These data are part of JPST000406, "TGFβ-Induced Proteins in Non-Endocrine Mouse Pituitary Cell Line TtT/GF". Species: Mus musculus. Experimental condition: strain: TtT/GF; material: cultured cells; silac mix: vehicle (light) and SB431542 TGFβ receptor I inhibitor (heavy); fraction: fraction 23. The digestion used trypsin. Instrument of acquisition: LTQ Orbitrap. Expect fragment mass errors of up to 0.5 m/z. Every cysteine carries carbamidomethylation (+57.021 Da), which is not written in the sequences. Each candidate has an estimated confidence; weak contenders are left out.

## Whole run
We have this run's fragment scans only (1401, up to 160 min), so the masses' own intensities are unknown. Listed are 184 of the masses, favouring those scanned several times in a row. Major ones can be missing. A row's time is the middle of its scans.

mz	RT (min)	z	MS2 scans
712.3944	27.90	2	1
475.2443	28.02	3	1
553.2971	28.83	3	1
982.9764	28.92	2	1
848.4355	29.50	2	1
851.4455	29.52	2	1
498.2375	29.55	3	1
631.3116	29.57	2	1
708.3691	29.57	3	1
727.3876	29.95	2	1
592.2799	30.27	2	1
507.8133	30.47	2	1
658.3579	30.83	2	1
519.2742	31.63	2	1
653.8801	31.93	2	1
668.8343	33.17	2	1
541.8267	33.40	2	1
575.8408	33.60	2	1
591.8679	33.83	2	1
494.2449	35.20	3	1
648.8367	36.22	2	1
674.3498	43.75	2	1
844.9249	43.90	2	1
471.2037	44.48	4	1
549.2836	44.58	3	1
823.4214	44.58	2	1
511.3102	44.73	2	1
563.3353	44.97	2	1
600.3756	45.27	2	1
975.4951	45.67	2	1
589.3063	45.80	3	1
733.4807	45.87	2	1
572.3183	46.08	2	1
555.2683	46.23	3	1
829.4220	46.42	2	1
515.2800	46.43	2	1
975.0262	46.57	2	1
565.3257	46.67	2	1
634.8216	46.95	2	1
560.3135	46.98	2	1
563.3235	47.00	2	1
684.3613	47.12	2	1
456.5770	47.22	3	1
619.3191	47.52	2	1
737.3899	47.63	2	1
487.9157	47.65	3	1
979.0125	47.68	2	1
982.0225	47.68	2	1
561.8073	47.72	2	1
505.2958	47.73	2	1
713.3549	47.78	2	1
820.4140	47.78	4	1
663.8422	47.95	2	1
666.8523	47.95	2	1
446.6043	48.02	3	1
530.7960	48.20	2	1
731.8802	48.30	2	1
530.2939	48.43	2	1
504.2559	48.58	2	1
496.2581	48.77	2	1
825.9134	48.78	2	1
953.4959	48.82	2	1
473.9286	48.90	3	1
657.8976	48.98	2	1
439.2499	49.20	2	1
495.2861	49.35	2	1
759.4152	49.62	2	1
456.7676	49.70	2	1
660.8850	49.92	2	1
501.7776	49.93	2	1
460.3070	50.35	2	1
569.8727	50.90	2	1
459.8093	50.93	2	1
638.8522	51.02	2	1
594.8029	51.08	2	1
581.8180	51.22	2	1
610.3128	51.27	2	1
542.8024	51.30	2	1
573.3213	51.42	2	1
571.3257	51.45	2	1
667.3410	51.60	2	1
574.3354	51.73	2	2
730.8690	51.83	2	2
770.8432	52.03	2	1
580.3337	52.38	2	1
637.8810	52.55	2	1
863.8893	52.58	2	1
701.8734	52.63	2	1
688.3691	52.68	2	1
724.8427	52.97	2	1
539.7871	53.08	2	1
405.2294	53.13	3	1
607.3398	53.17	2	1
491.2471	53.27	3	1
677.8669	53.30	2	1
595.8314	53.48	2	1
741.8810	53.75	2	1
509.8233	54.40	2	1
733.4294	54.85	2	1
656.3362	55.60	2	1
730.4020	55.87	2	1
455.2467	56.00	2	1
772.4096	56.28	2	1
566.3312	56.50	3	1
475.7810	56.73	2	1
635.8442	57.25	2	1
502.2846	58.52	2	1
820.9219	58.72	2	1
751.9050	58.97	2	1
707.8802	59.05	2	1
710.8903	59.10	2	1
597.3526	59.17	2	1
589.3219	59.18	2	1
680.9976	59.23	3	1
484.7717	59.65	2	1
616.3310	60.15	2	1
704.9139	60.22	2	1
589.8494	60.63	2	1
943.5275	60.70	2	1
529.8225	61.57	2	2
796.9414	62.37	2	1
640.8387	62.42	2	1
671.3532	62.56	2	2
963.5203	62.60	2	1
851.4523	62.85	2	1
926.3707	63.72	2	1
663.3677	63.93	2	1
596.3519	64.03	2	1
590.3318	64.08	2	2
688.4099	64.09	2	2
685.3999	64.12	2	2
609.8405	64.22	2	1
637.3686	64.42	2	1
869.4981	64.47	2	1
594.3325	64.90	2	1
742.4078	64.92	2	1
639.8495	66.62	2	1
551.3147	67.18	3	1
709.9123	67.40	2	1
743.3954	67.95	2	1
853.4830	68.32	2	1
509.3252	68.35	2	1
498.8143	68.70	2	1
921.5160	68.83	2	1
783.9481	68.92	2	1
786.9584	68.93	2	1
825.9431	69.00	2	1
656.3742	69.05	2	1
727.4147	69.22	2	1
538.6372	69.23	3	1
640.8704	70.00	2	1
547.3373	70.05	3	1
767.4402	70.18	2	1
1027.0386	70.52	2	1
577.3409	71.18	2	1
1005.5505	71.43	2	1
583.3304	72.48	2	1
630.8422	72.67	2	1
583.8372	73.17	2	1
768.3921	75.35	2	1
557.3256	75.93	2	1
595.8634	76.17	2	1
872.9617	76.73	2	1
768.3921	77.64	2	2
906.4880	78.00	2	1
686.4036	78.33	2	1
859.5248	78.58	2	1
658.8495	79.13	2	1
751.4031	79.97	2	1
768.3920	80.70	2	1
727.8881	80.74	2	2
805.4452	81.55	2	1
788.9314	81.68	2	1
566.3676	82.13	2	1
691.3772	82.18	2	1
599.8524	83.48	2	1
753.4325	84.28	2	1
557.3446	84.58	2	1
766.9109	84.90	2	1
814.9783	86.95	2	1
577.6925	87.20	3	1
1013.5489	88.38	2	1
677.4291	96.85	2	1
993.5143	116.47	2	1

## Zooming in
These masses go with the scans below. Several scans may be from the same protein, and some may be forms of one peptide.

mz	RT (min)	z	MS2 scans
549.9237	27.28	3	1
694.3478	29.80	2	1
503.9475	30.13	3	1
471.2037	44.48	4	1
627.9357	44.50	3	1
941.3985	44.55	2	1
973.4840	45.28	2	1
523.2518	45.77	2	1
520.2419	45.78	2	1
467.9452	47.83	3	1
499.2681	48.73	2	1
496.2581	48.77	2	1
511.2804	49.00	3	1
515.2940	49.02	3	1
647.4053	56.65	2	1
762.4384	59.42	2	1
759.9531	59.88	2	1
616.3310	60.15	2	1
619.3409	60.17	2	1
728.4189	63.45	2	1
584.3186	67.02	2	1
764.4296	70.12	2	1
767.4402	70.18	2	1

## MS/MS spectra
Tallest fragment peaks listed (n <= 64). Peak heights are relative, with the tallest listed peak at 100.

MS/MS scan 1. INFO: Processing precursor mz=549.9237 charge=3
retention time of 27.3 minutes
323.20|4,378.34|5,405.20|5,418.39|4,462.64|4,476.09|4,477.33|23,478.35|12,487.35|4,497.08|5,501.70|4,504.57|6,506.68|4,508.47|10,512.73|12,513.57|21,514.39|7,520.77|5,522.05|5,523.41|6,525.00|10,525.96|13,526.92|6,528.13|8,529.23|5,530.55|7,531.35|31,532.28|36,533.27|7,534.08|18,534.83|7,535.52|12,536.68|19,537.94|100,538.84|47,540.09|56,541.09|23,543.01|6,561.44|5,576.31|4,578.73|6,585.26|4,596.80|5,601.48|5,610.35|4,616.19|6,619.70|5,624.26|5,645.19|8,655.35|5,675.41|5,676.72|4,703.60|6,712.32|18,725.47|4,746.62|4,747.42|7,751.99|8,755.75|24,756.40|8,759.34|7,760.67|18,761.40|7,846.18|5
Best candidate: HSANMNFSNHNNVR(+6), probability 0.99
Source protein: Erbin (Erbin, Q80TH2)
Interpreted peaks:
ion	m/z
y13++	755.75
y12++	712.32
y5+	645.19
y6+	759.34

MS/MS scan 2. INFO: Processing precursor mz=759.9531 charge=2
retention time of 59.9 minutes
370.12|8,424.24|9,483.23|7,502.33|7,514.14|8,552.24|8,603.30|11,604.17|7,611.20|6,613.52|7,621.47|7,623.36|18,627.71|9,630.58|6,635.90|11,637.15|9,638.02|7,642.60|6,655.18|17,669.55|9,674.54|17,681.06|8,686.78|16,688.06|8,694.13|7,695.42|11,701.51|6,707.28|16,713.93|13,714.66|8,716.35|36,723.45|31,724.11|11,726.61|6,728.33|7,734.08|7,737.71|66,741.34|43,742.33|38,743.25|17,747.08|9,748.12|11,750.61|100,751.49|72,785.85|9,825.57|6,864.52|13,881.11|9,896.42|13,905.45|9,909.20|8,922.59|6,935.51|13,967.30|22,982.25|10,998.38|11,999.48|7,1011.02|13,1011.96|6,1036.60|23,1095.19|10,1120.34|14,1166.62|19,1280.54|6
Best candidate: IQQLTALGAAQATVK(+6), probability 0.99
Source protein: Prefoldin subunit 5 (Pfdn5, Q9WU28)
Interpreted peaks:
ion	m/z
precursor-H2O++	750.61
y11+	1036.60
b12+	1166.62
y6+	623.36
b9+	896.42
y9+	864.52
y10+	935.51
y4+	424.24
y5+	552.24
b3+	370.12
b4+	483.23
b8+	825.57

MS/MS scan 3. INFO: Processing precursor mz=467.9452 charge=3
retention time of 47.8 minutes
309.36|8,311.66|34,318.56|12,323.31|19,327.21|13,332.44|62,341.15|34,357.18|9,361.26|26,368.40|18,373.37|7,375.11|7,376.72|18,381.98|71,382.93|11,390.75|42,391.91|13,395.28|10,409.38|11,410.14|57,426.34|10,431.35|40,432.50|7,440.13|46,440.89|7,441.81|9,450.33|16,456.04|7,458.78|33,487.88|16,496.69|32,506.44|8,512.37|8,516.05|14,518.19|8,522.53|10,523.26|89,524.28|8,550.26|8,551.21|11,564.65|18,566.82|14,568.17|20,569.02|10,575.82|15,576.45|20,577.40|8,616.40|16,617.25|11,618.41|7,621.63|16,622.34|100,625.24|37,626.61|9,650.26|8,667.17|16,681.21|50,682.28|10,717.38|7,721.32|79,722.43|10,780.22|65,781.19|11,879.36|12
Best candidate: LSHANSAVVLSAVK(+6), probability 0.99
Source protein: AP-2 complex subunit beta (Ap2b1, Q9DBG3) (or a close relative)
Interpreted peaks:
ion	m/z
y6+	622.34
y5+ or b5+	523.26
y7+	721.32
b8+	780.22
y4+	410.14
b7+	681.21
b9++ or y9++	440.13
b8++	390.75
b13++	625.24
y6++	311.66
b7++	341.15
b10++	496.69
y7++	361.26
y3+	323.31
b12++	575.82
b9+ or y9+	879.36
b8+ M+1	781.19
b7+ M+1	682.28
y7+ M+1	722.43

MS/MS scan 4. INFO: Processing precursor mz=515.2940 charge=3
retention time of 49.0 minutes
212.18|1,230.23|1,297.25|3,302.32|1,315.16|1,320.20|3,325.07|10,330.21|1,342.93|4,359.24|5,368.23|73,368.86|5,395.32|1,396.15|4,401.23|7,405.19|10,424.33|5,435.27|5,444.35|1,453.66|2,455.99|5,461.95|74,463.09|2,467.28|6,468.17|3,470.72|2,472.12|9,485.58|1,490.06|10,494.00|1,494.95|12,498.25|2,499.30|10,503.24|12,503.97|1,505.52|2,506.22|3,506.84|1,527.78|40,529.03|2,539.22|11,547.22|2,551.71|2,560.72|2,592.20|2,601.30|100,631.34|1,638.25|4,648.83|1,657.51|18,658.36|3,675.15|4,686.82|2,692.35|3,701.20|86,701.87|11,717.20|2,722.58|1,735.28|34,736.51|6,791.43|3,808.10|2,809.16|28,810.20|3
Best candidate: AASIFGGAK(+6)PVDTAAR(+6), probability 0.99
Source protein: Eukaryotic translation initiation factor 4B (Eif4b, Q8BGD9)
Interpreted peaks:
ion	m/z
y12++	601.30
y14++	701.20
y7++	368.23
y11++	527.78
y7+	735.28
b9+	809.16
b11++	503.24
y5+	539.22
b9++	405.19
y10++	499.30
b4-H2O+	325.07
b5+	490.06
b5-H2O+	472.12
y4+	424.33
y8++	435.27
y6+	638.25
b8+	675.15
b9+ M+1	810.20
y7-H2O+	717.20
y9++	470.72
b12++	560.72

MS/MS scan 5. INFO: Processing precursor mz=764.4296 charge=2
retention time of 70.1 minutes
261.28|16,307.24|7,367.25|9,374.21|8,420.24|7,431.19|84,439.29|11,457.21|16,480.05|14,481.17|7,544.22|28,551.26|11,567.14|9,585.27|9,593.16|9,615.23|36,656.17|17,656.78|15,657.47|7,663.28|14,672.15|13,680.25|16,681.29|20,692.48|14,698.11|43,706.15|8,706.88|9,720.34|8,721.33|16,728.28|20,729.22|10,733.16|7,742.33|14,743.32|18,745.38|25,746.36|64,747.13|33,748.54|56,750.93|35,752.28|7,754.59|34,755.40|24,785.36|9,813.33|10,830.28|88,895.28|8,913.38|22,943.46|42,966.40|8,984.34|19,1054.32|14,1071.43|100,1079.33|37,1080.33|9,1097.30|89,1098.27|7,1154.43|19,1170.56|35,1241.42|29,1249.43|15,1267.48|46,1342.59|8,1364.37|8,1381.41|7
Best candidate: GQTAVQISQALGLNK, probability 0.99
Source protein: Leukocyte elastase inhibitor (Serpinb9, O08797)
Interpreted peaks:
ion	m/z
y10+	1071.43
b11+	1097.30
y8+	830.28
y4+	431.19
b13+	1267.48
b7+	698.11
y9+	943.46
b11-H2O+	1079.33
y6+	615.23
y11+	1170.56
y12+	1241.42
y5+	544.22
b9+	913.38
b7-NH3+	681.29
b12+	1154.43
b10+	984.34
y7+	743.32
b7-H2O+	680.25
b5+	457.21
b13-H2O+	1249.43
y8-NH3+	813.33
b6+	585.27
b8+	785.36
b6-H2O+	567.14
b11-H2O+ M+1	1080.33
b10-H2O+	966.40
b9-H2O+	895.28
y13+	1342.59
y3+	374.21
b11+ M+1	1098.27

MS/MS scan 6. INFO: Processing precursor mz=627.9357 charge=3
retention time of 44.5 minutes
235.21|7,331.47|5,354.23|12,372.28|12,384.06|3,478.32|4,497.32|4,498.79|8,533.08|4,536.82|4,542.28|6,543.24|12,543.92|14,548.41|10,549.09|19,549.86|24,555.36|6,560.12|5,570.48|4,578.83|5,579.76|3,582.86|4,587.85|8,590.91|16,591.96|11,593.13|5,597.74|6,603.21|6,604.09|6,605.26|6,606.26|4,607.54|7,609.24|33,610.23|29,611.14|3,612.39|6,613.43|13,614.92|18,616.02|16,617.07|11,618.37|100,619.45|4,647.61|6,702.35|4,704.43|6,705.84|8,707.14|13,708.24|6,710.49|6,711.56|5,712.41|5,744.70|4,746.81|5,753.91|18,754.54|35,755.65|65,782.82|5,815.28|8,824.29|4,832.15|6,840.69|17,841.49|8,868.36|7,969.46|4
Best candidate: AYHPHCFTCVMCHR(+6), probability 0.99
Source protein: Lipoma-preferred partner homolog (Lpp, Q8BFW7)
Interpreted peaks:
ion	m/z
y11++	755.65
y4+	609.24
y8-H2O++ or y12+++	549.86
y10++	707.14
b3+	372.28
b3-H2O+	354.23
b9++	587.85
y6+	868.36
b12++	782.82
y7+	969.46
y3+	478.32

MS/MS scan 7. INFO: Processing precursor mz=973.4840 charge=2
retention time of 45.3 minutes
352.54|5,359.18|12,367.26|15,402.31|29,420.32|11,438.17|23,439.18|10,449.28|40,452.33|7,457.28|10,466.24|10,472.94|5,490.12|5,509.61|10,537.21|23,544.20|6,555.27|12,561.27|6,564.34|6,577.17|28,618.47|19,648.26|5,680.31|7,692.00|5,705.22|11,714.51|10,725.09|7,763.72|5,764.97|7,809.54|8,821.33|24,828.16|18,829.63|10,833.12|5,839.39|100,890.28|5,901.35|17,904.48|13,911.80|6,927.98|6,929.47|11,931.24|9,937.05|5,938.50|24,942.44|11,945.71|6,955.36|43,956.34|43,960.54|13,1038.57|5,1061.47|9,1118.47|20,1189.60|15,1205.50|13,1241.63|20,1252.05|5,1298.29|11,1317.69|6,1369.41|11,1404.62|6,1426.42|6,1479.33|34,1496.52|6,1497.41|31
Best candidate: GTVAAAASGAAGGGGGGAGAGAPGGGR(+6), probability 0.99
Source protein: Integrator complex subunit 3 (Ints3, Q7TPD0)
Interpreted peaks:
ion	m/z
y5+	449.28
b22+	1497.41
y7+	577.17
b18+	1241.63
y16+	1118.47
b11+	828.16
y17+	1189.60
b13+	942.44
b20+	1369.41
y9+	705.22
y15+	1061.47
y23++	809.54
y22-H2O++	764.97
y19+	1317.69
y20+	1404.62
y8+	648.26
y12+	890.28
b15-H2O+	1038.57

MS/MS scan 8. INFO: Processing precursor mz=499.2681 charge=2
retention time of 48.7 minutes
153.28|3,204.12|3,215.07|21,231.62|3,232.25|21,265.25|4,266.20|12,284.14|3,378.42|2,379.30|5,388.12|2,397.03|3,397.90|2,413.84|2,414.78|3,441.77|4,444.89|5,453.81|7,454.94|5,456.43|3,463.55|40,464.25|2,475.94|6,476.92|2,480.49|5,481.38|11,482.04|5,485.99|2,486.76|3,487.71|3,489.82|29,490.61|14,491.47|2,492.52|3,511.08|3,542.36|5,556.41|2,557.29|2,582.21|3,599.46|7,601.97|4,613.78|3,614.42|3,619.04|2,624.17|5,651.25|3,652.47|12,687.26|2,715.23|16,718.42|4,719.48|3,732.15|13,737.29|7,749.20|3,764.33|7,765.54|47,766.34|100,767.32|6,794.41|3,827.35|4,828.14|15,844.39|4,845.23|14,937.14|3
Best candidate: ACNCLLLK(+6), probability 0.99
Source protein: Beta-enolase (Eno3, P21550) (or a close relative)
Interpreted peaks:
ion	m/z
y6+	766.34
y7++	463.55
b2-NH3+	215.07
b2+	232.25
b6-NH3+	715.23
b7+	845.23
b6+	732.15
y2+	266.20
y5+	652.47
y6+ M+1	767.32
y3+	379.30
b7-H2O+	827.35
y1+	153.28
y4+	492.52
a2+	204.12

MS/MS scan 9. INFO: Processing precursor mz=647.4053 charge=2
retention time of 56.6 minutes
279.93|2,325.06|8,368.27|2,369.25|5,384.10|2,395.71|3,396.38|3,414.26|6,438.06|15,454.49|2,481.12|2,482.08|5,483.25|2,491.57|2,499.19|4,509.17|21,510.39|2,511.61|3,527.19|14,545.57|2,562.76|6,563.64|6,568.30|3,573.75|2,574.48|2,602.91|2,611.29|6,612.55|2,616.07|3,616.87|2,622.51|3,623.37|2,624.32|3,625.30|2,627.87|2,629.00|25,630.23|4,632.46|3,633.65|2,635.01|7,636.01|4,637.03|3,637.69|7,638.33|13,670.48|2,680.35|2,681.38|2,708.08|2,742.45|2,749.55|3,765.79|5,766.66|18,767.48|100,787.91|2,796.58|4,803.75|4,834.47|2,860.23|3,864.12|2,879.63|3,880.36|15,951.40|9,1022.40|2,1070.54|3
Best candidate: ASLAALPPLHVAK(+6), probability 0.99
Source protein: Dynactin subunit 1 (Dctn1, O08788)
Interpreted peaks:
ion	m/z
y7+	767.48
b6-H2O+	509.17
y8+	880.36
b6+	527.19
precursor-H2O++	638.33
y9+	951.40
b4-H2O+	325.06
b5+	414.26
a6+	499.19
b11+	1070.54
y11++	568.30
b7+	624.32

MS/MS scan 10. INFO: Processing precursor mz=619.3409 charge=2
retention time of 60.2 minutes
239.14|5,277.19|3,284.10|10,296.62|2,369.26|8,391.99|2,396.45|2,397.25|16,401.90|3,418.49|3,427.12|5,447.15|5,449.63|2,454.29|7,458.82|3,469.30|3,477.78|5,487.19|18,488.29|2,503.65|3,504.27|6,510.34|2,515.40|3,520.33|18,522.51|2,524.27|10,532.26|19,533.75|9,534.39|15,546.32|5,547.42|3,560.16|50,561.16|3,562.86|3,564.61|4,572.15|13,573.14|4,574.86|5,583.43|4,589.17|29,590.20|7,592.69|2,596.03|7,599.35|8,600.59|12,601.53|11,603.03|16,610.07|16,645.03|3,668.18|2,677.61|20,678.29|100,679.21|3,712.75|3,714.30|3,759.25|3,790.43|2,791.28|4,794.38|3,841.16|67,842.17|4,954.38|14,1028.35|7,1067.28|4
Best candidate: GILLYGPPGCGK(+6), probability 0.99
Source protein: Vesicle-fusing ATPase (Nsf, P46460)
Interpreted peaks:
ion	m/z
y7+	678.29
y8+	841.16
b5+	560.16
a5+	532.26
b4+	397.25
precursor-H2O++	610.07
y10++	534.39
y9+	954.38
y5+	524.27
b3+	284.10
b6-H2O+	599.35
a4+	369.26
b10+	1028.35
y9++	477.78
y4+	427.12
y8+ M+1	842.17
b5+ M+1	561.16
b7+	714.30
y7+ M+1	679.21

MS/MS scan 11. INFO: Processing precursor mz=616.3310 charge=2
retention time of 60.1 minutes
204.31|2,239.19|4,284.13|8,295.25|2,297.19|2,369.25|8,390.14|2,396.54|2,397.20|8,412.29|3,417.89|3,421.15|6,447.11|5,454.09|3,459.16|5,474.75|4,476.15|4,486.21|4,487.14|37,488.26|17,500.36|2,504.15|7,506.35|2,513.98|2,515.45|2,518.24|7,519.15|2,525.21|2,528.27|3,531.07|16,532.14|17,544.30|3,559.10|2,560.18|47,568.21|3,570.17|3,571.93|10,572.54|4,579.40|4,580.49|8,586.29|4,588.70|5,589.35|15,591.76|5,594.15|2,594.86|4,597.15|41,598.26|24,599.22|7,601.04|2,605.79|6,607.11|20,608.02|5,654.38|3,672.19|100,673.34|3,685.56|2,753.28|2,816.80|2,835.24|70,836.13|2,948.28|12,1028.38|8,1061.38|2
Compared with scan 10, this peptide measures about 6.02 Da lighter. Recurring here: that scan's b3+, b4+, b5+ and b10+. Moved by the same mass: that scan's y4+ to 421.15, y5+ to 518.24, y7+ to 672.19, y8+ to 835.24, y9+ to 948.28.
Best candidate: GILLYGPPGCGK, probability 0.99
Source protein: Vesicle-fusing ATPase (Nsf, P46460)
Interpreted peaks:
ion	m/z
y7+	672.19
y8+	835.24
b5+	560.18
precursor-H2O++	607.11
a5+	532.14
y10++	531.07
a6+	589.35
y9+	948.28
b10+	1028.38
b3+	284.13
b4+	397.20
a4+	369.25
y5+	518.24
y4+	421.15
y9++	474.75
y7+ M+1	673.34
y8+ M+1	836.13
y5+ M+1	519.15

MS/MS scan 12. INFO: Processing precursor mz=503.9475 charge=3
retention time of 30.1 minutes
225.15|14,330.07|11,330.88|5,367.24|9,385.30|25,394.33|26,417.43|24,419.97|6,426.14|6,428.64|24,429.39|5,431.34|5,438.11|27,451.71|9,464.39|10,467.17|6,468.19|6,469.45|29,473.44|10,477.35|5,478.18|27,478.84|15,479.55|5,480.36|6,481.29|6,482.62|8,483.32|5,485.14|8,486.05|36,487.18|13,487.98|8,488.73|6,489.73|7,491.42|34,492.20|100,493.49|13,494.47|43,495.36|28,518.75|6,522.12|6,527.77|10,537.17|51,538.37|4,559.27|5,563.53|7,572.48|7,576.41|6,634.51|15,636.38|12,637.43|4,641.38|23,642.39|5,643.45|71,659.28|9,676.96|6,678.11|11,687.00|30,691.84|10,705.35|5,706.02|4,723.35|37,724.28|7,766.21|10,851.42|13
Best candidate: HSPSIHQSVVAVSR(+6), probability 0.99
Source protein: Glycogen debranching enzyme (Agl, F8VPN4)
Interpreted peaks:
ion	m/z
y12++	643.45
y5+	537.17
y9++	494.47
y7+	723.35
y13++	687.00
b9-H2O++	478.18
y4+	438.11
b7++	394.33
b7-H2O++	385.30
b8-H2O++	428.64
b2+	225.15
y8+	851.42
y6+	636.38
b6++ or y9+++	330.07
b10-H2O++	527.77
b6+	659.28
y3+	367.24
b11++	572.48
y7+ M+1	724.28
y8++	426.14
b5+	522.12
y5+ M+1	538.37
y6+ M+1	637.43

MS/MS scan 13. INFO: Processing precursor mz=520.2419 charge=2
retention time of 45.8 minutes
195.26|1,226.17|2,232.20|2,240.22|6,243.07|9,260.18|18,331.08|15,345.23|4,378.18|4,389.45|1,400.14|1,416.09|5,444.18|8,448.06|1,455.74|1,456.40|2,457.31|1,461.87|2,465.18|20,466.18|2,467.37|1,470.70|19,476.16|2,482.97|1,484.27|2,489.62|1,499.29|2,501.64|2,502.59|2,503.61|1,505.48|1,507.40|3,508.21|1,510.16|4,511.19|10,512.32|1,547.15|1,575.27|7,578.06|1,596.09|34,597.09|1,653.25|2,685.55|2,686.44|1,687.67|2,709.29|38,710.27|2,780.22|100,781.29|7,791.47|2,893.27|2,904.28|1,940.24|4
Best candidate: VCALMSCAK, probability 0.99
Source protein: Aldo-keto reductase family 1 member B1 (Akr1b1, P45376)
Interpreted peaks:
ion	m/z
y7+	780.22
y6+	709.29
y5+	596.09
y4+	465.18
y8++	470.70
b2+	260.18
b3+	331.08
precursor-H2O++	511.19
b2-NH3+	243.07
b4+	444.18
b5+	575.27
y7+ M+1	781.29
a4+	416.09
y8+	940.24
y3+	378.18
b8+	893.27
y6+ M+1	710.27
y4+ M+1	466.18
y5+ M+1	597.09

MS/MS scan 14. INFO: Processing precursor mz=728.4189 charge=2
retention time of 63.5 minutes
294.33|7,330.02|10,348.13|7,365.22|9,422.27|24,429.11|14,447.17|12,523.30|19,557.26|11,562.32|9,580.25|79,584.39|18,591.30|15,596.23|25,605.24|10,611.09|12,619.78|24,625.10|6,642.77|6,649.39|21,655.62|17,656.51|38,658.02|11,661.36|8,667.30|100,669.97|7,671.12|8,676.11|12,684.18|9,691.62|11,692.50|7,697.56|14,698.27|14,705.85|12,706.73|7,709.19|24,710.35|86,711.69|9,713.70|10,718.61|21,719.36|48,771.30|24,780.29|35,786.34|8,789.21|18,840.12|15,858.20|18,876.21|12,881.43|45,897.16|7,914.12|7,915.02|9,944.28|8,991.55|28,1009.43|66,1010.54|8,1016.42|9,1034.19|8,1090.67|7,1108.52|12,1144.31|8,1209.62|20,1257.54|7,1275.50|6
Best candidate: FVTVQTISGTGALR(+6), probability 0.99
Source protein: Aspartate aminotransferase, mitochondrial (Got2, P05202)
Interpreted peaks:
ion	m/z
y7+	667.30
y6+	580.25
y10+	1009.43
precursor-H2O++	719.36
y9+	881.43
y8+	780.29
y4+	422.27
b7-H2O+	771.30
y12+	1209.62
y5+	523.30
b4-H2O+	429.11
y11+	1108.52
b4+	447.17
b5-H2O+	557.26
y12++	605.24
b3-H2O+	330.02
y3+	365.22
y6-H2O+	562.32
b10-H2O+	1016.42
y10+ M+1	1010.54
b13-H2O+	1257.54
y2+	294.33
y11-H2O+	1090.67
b13+	1275.50

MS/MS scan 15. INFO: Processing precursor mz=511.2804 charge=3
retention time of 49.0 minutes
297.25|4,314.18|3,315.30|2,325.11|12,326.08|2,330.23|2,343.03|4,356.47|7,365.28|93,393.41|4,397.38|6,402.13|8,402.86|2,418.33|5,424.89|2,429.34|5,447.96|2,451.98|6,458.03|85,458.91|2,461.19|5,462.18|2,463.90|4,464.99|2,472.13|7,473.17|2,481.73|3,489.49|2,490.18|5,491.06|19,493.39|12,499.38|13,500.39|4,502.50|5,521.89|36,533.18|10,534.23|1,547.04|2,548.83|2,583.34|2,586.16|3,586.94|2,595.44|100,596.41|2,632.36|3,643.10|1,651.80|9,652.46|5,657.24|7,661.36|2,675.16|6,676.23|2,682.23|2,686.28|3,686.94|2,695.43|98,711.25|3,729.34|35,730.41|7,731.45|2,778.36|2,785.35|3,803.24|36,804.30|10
Against scan 4, this peptide measures about 12.04 Da lighter. The peaks in common include scan 4's b5+ and b8+. Shifted by that mass, divided by the ion's charge: scan 4's y10++ to 493.39, y11++ to 521.89, y12++ to 595.44, y14++ to 695.43.
Best candidate: AASIFGGAKPVDTAAR, probability 0.99
Source protein: Eukaryotic translation initiation factor 4B (Eif4b, Q8BGD9)
Interpreted peaks:
ion	m/z
y12++	595.44
y14++	695.43
y7++	365.28
b9+	803.24
y11++	521.89
y7+	729.34
b11-H2O++	491.06
b4-H2O+	325.11
y10++	493.39
b9+ M+1	804.30
y5+	533.18
y13++	651.80
y7+ M+1	730.41
b8+	675.16
b5+	490.18
b4+	343.03
y6+	632.36
b8+ M+1	676.23
y5+ M+1	534.23

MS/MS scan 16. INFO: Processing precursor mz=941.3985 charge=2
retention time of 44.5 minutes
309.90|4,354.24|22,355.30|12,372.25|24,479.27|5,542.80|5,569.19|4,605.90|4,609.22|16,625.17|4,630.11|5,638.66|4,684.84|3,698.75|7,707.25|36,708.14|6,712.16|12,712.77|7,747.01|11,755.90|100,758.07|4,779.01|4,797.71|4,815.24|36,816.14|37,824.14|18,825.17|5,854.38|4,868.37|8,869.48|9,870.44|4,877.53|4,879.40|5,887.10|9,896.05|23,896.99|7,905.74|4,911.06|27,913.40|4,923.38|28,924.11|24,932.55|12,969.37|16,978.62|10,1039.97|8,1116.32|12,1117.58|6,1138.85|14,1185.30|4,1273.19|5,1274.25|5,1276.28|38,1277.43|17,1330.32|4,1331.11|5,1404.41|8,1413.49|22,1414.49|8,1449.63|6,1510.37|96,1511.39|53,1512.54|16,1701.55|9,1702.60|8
Same neutral mass as scan 6, in a different charge state and at about the same time. Shared peaks include that scan's b3+, y4+, y6+, y7+, y10++ and y11++.
Best candidate: AYHPHCFTCVMCHR(+6), probability 0.99
Source protein: Lipoma-preferred partner homolog (Lpp, Q8BFW7)
Interpreted peaks:
ion	m/z
y11++	755.90
y11+	1510.37
y11+ M+1	1511.39
y9+	1276.28
y12-H2O++	815.24
y10++	707.25
b3+	372.25
b3-H2O+	354.24
y10+	1413.49
y12++	824.14
y9+ M+1	1277.43
y7+	969.37
y4+	609.22
y8+	1116.32
precursor-H2O++	932.55
y11-H2O++	747.01
b13+	1701.55
b13+ M+1	1702.60
b11+	1404.41
y6+	868.37
y10+ M+1	1414.49
y13++	905.74
y9++	638.66
b7+	913.40

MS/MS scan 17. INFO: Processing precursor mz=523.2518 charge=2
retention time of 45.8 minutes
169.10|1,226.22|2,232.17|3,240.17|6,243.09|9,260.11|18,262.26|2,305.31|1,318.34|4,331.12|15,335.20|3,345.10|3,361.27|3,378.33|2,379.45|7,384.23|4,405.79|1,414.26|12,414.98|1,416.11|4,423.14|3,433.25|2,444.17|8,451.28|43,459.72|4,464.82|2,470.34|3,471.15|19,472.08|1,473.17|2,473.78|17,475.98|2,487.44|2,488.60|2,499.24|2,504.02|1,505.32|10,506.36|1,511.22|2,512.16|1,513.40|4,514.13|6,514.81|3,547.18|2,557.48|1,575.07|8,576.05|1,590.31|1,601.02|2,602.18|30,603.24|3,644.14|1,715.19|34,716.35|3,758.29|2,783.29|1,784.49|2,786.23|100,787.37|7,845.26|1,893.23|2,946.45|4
Against scan 13, the neutral mass is about 6.02 Da heavier. The peaks in common include scan 13's b2+, b3+, b4+, b5+ and b8+. Shifted by that mass: scan 13's y3+ to 384.23, y4+ to 471.15, y5+ to 602.18, y6+ to 715.19, y7+ to 786.23.
Best candidate: VCALMSCAK(+6), probability 0.99
Source protein: Aldo-keto reductase family 1 member B1 (Akr1b1, P45376)
Interpreted peaks:
ion	m/z
y7+	786.23
y6+	715.19
y5+	602.18
y4+	471.15
b2+	260.11
y8++	473.78
b3+	331.12
b2-NH3+	243.09
b4+	444.17
b5+	575.07
y7+ M+1	787.37
y8+	946.45
y3+	384.23
y6+ M+1	716.35
y5+ M+1	603.24
a2+	232.17
b8+	893.23
a5+	547.18
b5+ M+1	576.05
y4+ M+1	472.08

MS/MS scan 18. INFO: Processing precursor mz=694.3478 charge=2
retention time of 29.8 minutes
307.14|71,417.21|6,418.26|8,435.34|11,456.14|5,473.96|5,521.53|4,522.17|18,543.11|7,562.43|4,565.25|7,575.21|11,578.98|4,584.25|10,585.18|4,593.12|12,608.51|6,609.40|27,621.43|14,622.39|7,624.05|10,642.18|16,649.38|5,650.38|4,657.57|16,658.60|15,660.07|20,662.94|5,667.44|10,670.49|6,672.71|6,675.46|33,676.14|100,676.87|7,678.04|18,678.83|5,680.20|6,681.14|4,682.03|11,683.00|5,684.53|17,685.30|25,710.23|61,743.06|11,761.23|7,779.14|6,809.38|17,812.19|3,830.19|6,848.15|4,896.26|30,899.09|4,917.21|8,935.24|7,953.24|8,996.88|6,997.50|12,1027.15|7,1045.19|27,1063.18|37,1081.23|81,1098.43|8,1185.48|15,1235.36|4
Best candidate: AMSTTSVTSSQPGK(+6), probability 0.99
Source protein: Drebrin-like protein (Dbnl, Q62418)
Interpreted peaks:
ion	m/z
b11+	1081.23
y3+	307.14
y7+	710.23
y9+	896.26
y6+	609.40
precursor-H2O++	685.30
b7-H2O+	660.07
y5+	522.17
b7+	678.04
y8+	809.38
y12+	1185.48
y10+	997.50
y12++	593.12
y4+	435.34
y12-H2O++	584.25
y11+	1098.43
y4-NH3+	418.26
b10+	953.24
b8-H2O+	761.23
b10-H2O+	935.24
y4-H2O+	417.21
b8+	779.14
b5-H2O+	473.96
b9-H2O+	848.15
b6+	578.98
b13+	1235.36

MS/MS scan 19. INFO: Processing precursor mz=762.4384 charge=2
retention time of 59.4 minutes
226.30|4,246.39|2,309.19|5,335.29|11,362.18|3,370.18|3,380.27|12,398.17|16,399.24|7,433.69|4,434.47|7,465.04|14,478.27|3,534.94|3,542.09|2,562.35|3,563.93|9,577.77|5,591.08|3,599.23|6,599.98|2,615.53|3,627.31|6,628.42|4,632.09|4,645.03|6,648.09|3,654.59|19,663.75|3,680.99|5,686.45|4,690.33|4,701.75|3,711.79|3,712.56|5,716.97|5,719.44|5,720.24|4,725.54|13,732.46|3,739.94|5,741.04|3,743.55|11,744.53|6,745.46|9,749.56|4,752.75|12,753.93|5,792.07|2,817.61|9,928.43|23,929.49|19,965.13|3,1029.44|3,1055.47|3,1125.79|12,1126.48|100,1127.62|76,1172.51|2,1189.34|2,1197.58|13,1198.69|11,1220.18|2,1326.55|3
Best candidate: TPQAPTPANLVVGPR(+6), probability 0.99
Source protein: Serine/arginine repetitive matrix protein 2 (Srrm2, Q8BTI8)
Interpreted peaks:
ion	m/z
y11+	1126.48
y11+ M+1	1127.62
y9+	928.43
y13-H2O++	654.59
b4+	398.17
y9++	465.04
y12+	1197.58
b4-H2O+	380.27
y12+ M+1	1198.69
y3+	335.29
y11++	563.93
b3-H2O+	309.19
b14-NH3+	1326.55
y10+	1029.44
b5-NH3+	478.27
y14++	711.79
a4+	370.18
b12-NH3+	1172.51

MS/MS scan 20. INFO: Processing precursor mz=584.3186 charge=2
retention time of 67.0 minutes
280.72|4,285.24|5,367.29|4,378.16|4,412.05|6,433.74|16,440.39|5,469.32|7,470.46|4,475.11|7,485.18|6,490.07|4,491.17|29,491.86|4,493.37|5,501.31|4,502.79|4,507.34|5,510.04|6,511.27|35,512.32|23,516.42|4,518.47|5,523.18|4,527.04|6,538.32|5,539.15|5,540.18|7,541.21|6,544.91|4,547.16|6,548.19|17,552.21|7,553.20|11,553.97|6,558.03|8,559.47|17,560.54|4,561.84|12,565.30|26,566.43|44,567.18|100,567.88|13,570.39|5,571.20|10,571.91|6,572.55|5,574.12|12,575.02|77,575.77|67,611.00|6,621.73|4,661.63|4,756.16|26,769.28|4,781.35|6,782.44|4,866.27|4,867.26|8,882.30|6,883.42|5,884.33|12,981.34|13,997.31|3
Best candidate: WPQGFGQLTK(+6), probability 0.95
Source protein: Lysosomal acid phosphatase (Acp2, P24638)
Interpreted peaks:
ion	m/z
precursor-H2O++	575.02
y9++	491.17
y7+	756.16
y8-H2O++	433.74
y9+	981.34
y8+	884.33
y8-NH3+	867.26
y5+	552.21
b3+	412.05
y3+	367.29
y8-H2O+	866.27
b9-H2O+	997.31

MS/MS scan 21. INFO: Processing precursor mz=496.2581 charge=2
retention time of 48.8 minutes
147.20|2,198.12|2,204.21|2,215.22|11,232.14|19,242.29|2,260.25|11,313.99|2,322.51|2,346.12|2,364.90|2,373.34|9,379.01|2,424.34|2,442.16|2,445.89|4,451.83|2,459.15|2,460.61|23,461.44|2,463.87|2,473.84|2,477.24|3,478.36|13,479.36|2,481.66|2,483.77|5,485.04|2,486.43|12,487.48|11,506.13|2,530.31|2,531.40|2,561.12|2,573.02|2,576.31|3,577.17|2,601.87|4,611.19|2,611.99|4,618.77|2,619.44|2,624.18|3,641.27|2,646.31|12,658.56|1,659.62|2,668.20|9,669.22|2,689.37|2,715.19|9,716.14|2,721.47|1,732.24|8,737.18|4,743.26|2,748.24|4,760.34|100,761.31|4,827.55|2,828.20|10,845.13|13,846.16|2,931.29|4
Against scan 8, this peptide measures about 6.02 Da lighter. Shared peaks include that scan's b2+ and b6+. Moved by the same mass: that scan's y1+ to 147.20, y2+ to 260.25, y3+ to 373.34, y4+ to 486.43, y5+ to 646.31.
Best candidate: ACNCLLLK, probability 0.99
Source protein: Beta-enolase (Eno3, P21550) (or a close relative)
Interpreted peaks:
ion	m/z
y6+	760.34
y7++	460.61
b2+	232.14
y5+	646.31
y4+	486.43
y2+	260.25
b7-NH3+	828.20
b6-NH3+	715.19
y3+	373.34
b6+	732.24
y6+ M+1	761.31
y1+	147.20
a2+	204.21
y6-NH3+	743.26
b6-NH3+ M+1	716.14

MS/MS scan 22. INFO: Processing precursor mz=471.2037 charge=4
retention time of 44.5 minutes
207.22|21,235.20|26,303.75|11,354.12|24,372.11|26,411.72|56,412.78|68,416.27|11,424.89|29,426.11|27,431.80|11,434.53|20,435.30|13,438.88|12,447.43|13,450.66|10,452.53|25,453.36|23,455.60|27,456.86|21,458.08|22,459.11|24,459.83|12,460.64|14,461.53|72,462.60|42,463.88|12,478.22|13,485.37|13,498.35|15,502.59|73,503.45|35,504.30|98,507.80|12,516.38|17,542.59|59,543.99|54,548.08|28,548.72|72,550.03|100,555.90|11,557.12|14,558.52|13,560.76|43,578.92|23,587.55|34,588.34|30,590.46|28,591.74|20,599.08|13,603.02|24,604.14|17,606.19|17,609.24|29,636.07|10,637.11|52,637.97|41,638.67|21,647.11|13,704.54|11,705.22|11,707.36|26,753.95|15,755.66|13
The same neutral mass as scan 6, in a different charge state and at about the same time. Shared peaks include scan 6's b3+, b9++, y3+, y4+ and y10++.
Best candidate: AYHPHCFTCVMCHR(+6), probability 0.99
Source protein: Lipoma-preferred partner homolog (Lpp, Q8BFW7)
Interpreted peaks:
ion	m/z
y11+++	504.30
b10++	637.11
b9++	587.55
y4+	609.24
b3+	372.11
b2+ or b4++	235.20
y10++	707.36
b3-H2O+	354.12
y9++	638.67
b5+	606.19
y3+	478.22
y7++	485.37
b8++	507.80
b5++	303.75

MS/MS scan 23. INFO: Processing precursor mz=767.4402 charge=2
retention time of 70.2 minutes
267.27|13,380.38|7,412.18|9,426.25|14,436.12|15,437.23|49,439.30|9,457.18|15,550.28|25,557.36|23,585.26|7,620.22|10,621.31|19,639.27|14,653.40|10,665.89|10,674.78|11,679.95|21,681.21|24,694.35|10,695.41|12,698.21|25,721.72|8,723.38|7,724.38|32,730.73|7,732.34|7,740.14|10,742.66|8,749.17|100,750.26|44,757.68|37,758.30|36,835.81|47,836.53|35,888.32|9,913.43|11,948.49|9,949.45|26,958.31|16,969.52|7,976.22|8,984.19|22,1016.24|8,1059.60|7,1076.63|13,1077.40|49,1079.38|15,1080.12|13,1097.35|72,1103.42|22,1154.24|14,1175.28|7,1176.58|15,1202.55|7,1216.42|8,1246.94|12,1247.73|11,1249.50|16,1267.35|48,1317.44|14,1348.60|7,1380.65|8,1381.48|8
Relative to scan 5, the neutral mass is about 6.02 Da heavier. The peaks in common include scan 5's b5+, b6+, b7+, b9+, b10+, b11+ and b13+. Shifted by that mass: scan 5's y3+ to 380.38, y4+ to 437.23, y5+ to 550.28, y6+ to 621.31, y7+ to 749.17.
Best candidate: GQTAVQISQALGLNK(+6), probability 0.99
Source protein: Leukocyte elastase inhibitor (Serpinb9, O08797)
Interpreted peaks:
ion	m/z
y7+	749.17
b11+	1097.35
y4+	437.23
y10+	1077.40
b13+	1267.35
y7+ M+1	750.26
precursor-H2O++	758.30
y8+	836.53
y9+	949.45
b7+	698.21
y5+	550.28
b7-NH3+	681.21
b10+	984.19
y6+	621.31
b13-H2O+	1249.50
y11+	1176.58
b11-H2O+	1079.38
b5+	457.18
y2+	267.27
b9+	913.43
y13++	674.78
b14+	1381.48
y7-NH3+	732.34
y13+	1348.60
y3+	380.38
y10-H2O+	1059.60
b6+	585.26

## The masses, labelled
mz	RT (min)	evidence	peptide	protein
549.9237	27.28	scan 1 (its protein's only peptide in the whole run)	HSANMNFSNHNNVR(+6)	Erbin (rests on one peptide)
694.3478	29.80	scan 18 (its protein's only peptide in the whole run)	AMSTTSVTSSQPGK(+6)	Dbnl (rests on one peptide)
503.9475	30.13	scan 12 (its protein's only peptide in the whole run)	HSPSIHQSVVAVSR(+6)	Agl (rests on one peptide)
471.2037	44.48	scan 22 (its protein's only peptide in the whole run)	AYHPHCFTCVMCHR(+6)	Lpp (rests on one peptide)
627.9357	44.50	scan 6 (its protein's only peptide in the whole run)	AYHPHCFTCVMCHR(+6)	Lpp (rests on one peptide)
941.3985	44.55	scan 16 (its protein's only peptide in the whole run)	AYHPHCFTCVMCHR(+6)	Lpp (rests on one peptide)
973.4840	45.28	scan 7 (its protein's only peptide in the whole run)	GTVAAAASGAAGGGGGGAGAGAPGGGR(+6)	Ints3 (rests on one peptide)
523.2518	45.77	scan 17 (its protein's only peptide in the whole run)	VCALMSCAK(+6)	Akr1b1 (rests on one peptide)
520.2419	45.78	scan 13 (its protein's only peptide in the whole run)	VCALMSCAK	Akr1b1 (rests on one peptide)
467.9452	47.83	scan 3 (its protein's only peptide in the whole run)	LSHANSAVVLSAVK(+6)	Ap2b1 (or a close relative) (rests on one peptide)
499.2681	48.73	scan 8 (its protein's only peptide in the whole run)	ACNCLLLK(+6)	Eno3 (or a close relative) (rests on one peptide)
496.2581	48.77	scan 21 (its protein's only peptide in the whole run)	ACNCLLLK	Eno3 (or a close relative) (rests on one peptide)
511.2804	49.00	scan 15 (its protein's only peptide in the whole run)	AASIFGGAKPVDTAAR	Eif4b (rests on one peptide)
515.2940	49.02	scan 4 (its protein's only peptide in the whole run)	AASIFGGAK(+6)PVDTAAR(+6)	Eif4b (rests on one peptide)
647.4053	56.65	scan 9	ASLAALPPLHVAK(+6)	Dctn1
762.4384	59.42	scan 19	TPQAPTPANLVVGPR(+6)	Srrm2
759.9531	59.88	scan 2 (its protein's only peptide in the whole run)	IQQLTALGAAQATVK(+6)	Pfdn5 (rests on one peptide)
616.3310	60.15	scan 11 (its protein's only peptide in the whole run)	GILLYGPPGCGK	Nsf (rests on one peptide)
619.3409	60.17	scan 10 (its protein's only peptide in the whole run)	GILLYGPPGCGK(+6)	Nsf (rests on one peptide)
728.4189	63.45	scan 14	FVTVQTISGTGALR(+6)	Got2
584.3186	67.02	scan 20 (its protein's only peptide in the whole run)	WPQGFGQLTK(+6)	Acp2 (rests on one peptide)
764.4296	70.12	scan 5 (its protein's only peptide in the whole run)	GQTAVQISQALGLNK	Serpinb9 (rests on one peptide)
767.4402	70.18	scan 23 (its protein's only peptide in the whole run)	GQTAVQISQALGLNK(+6)	Serpinb9 (rests on one peptide)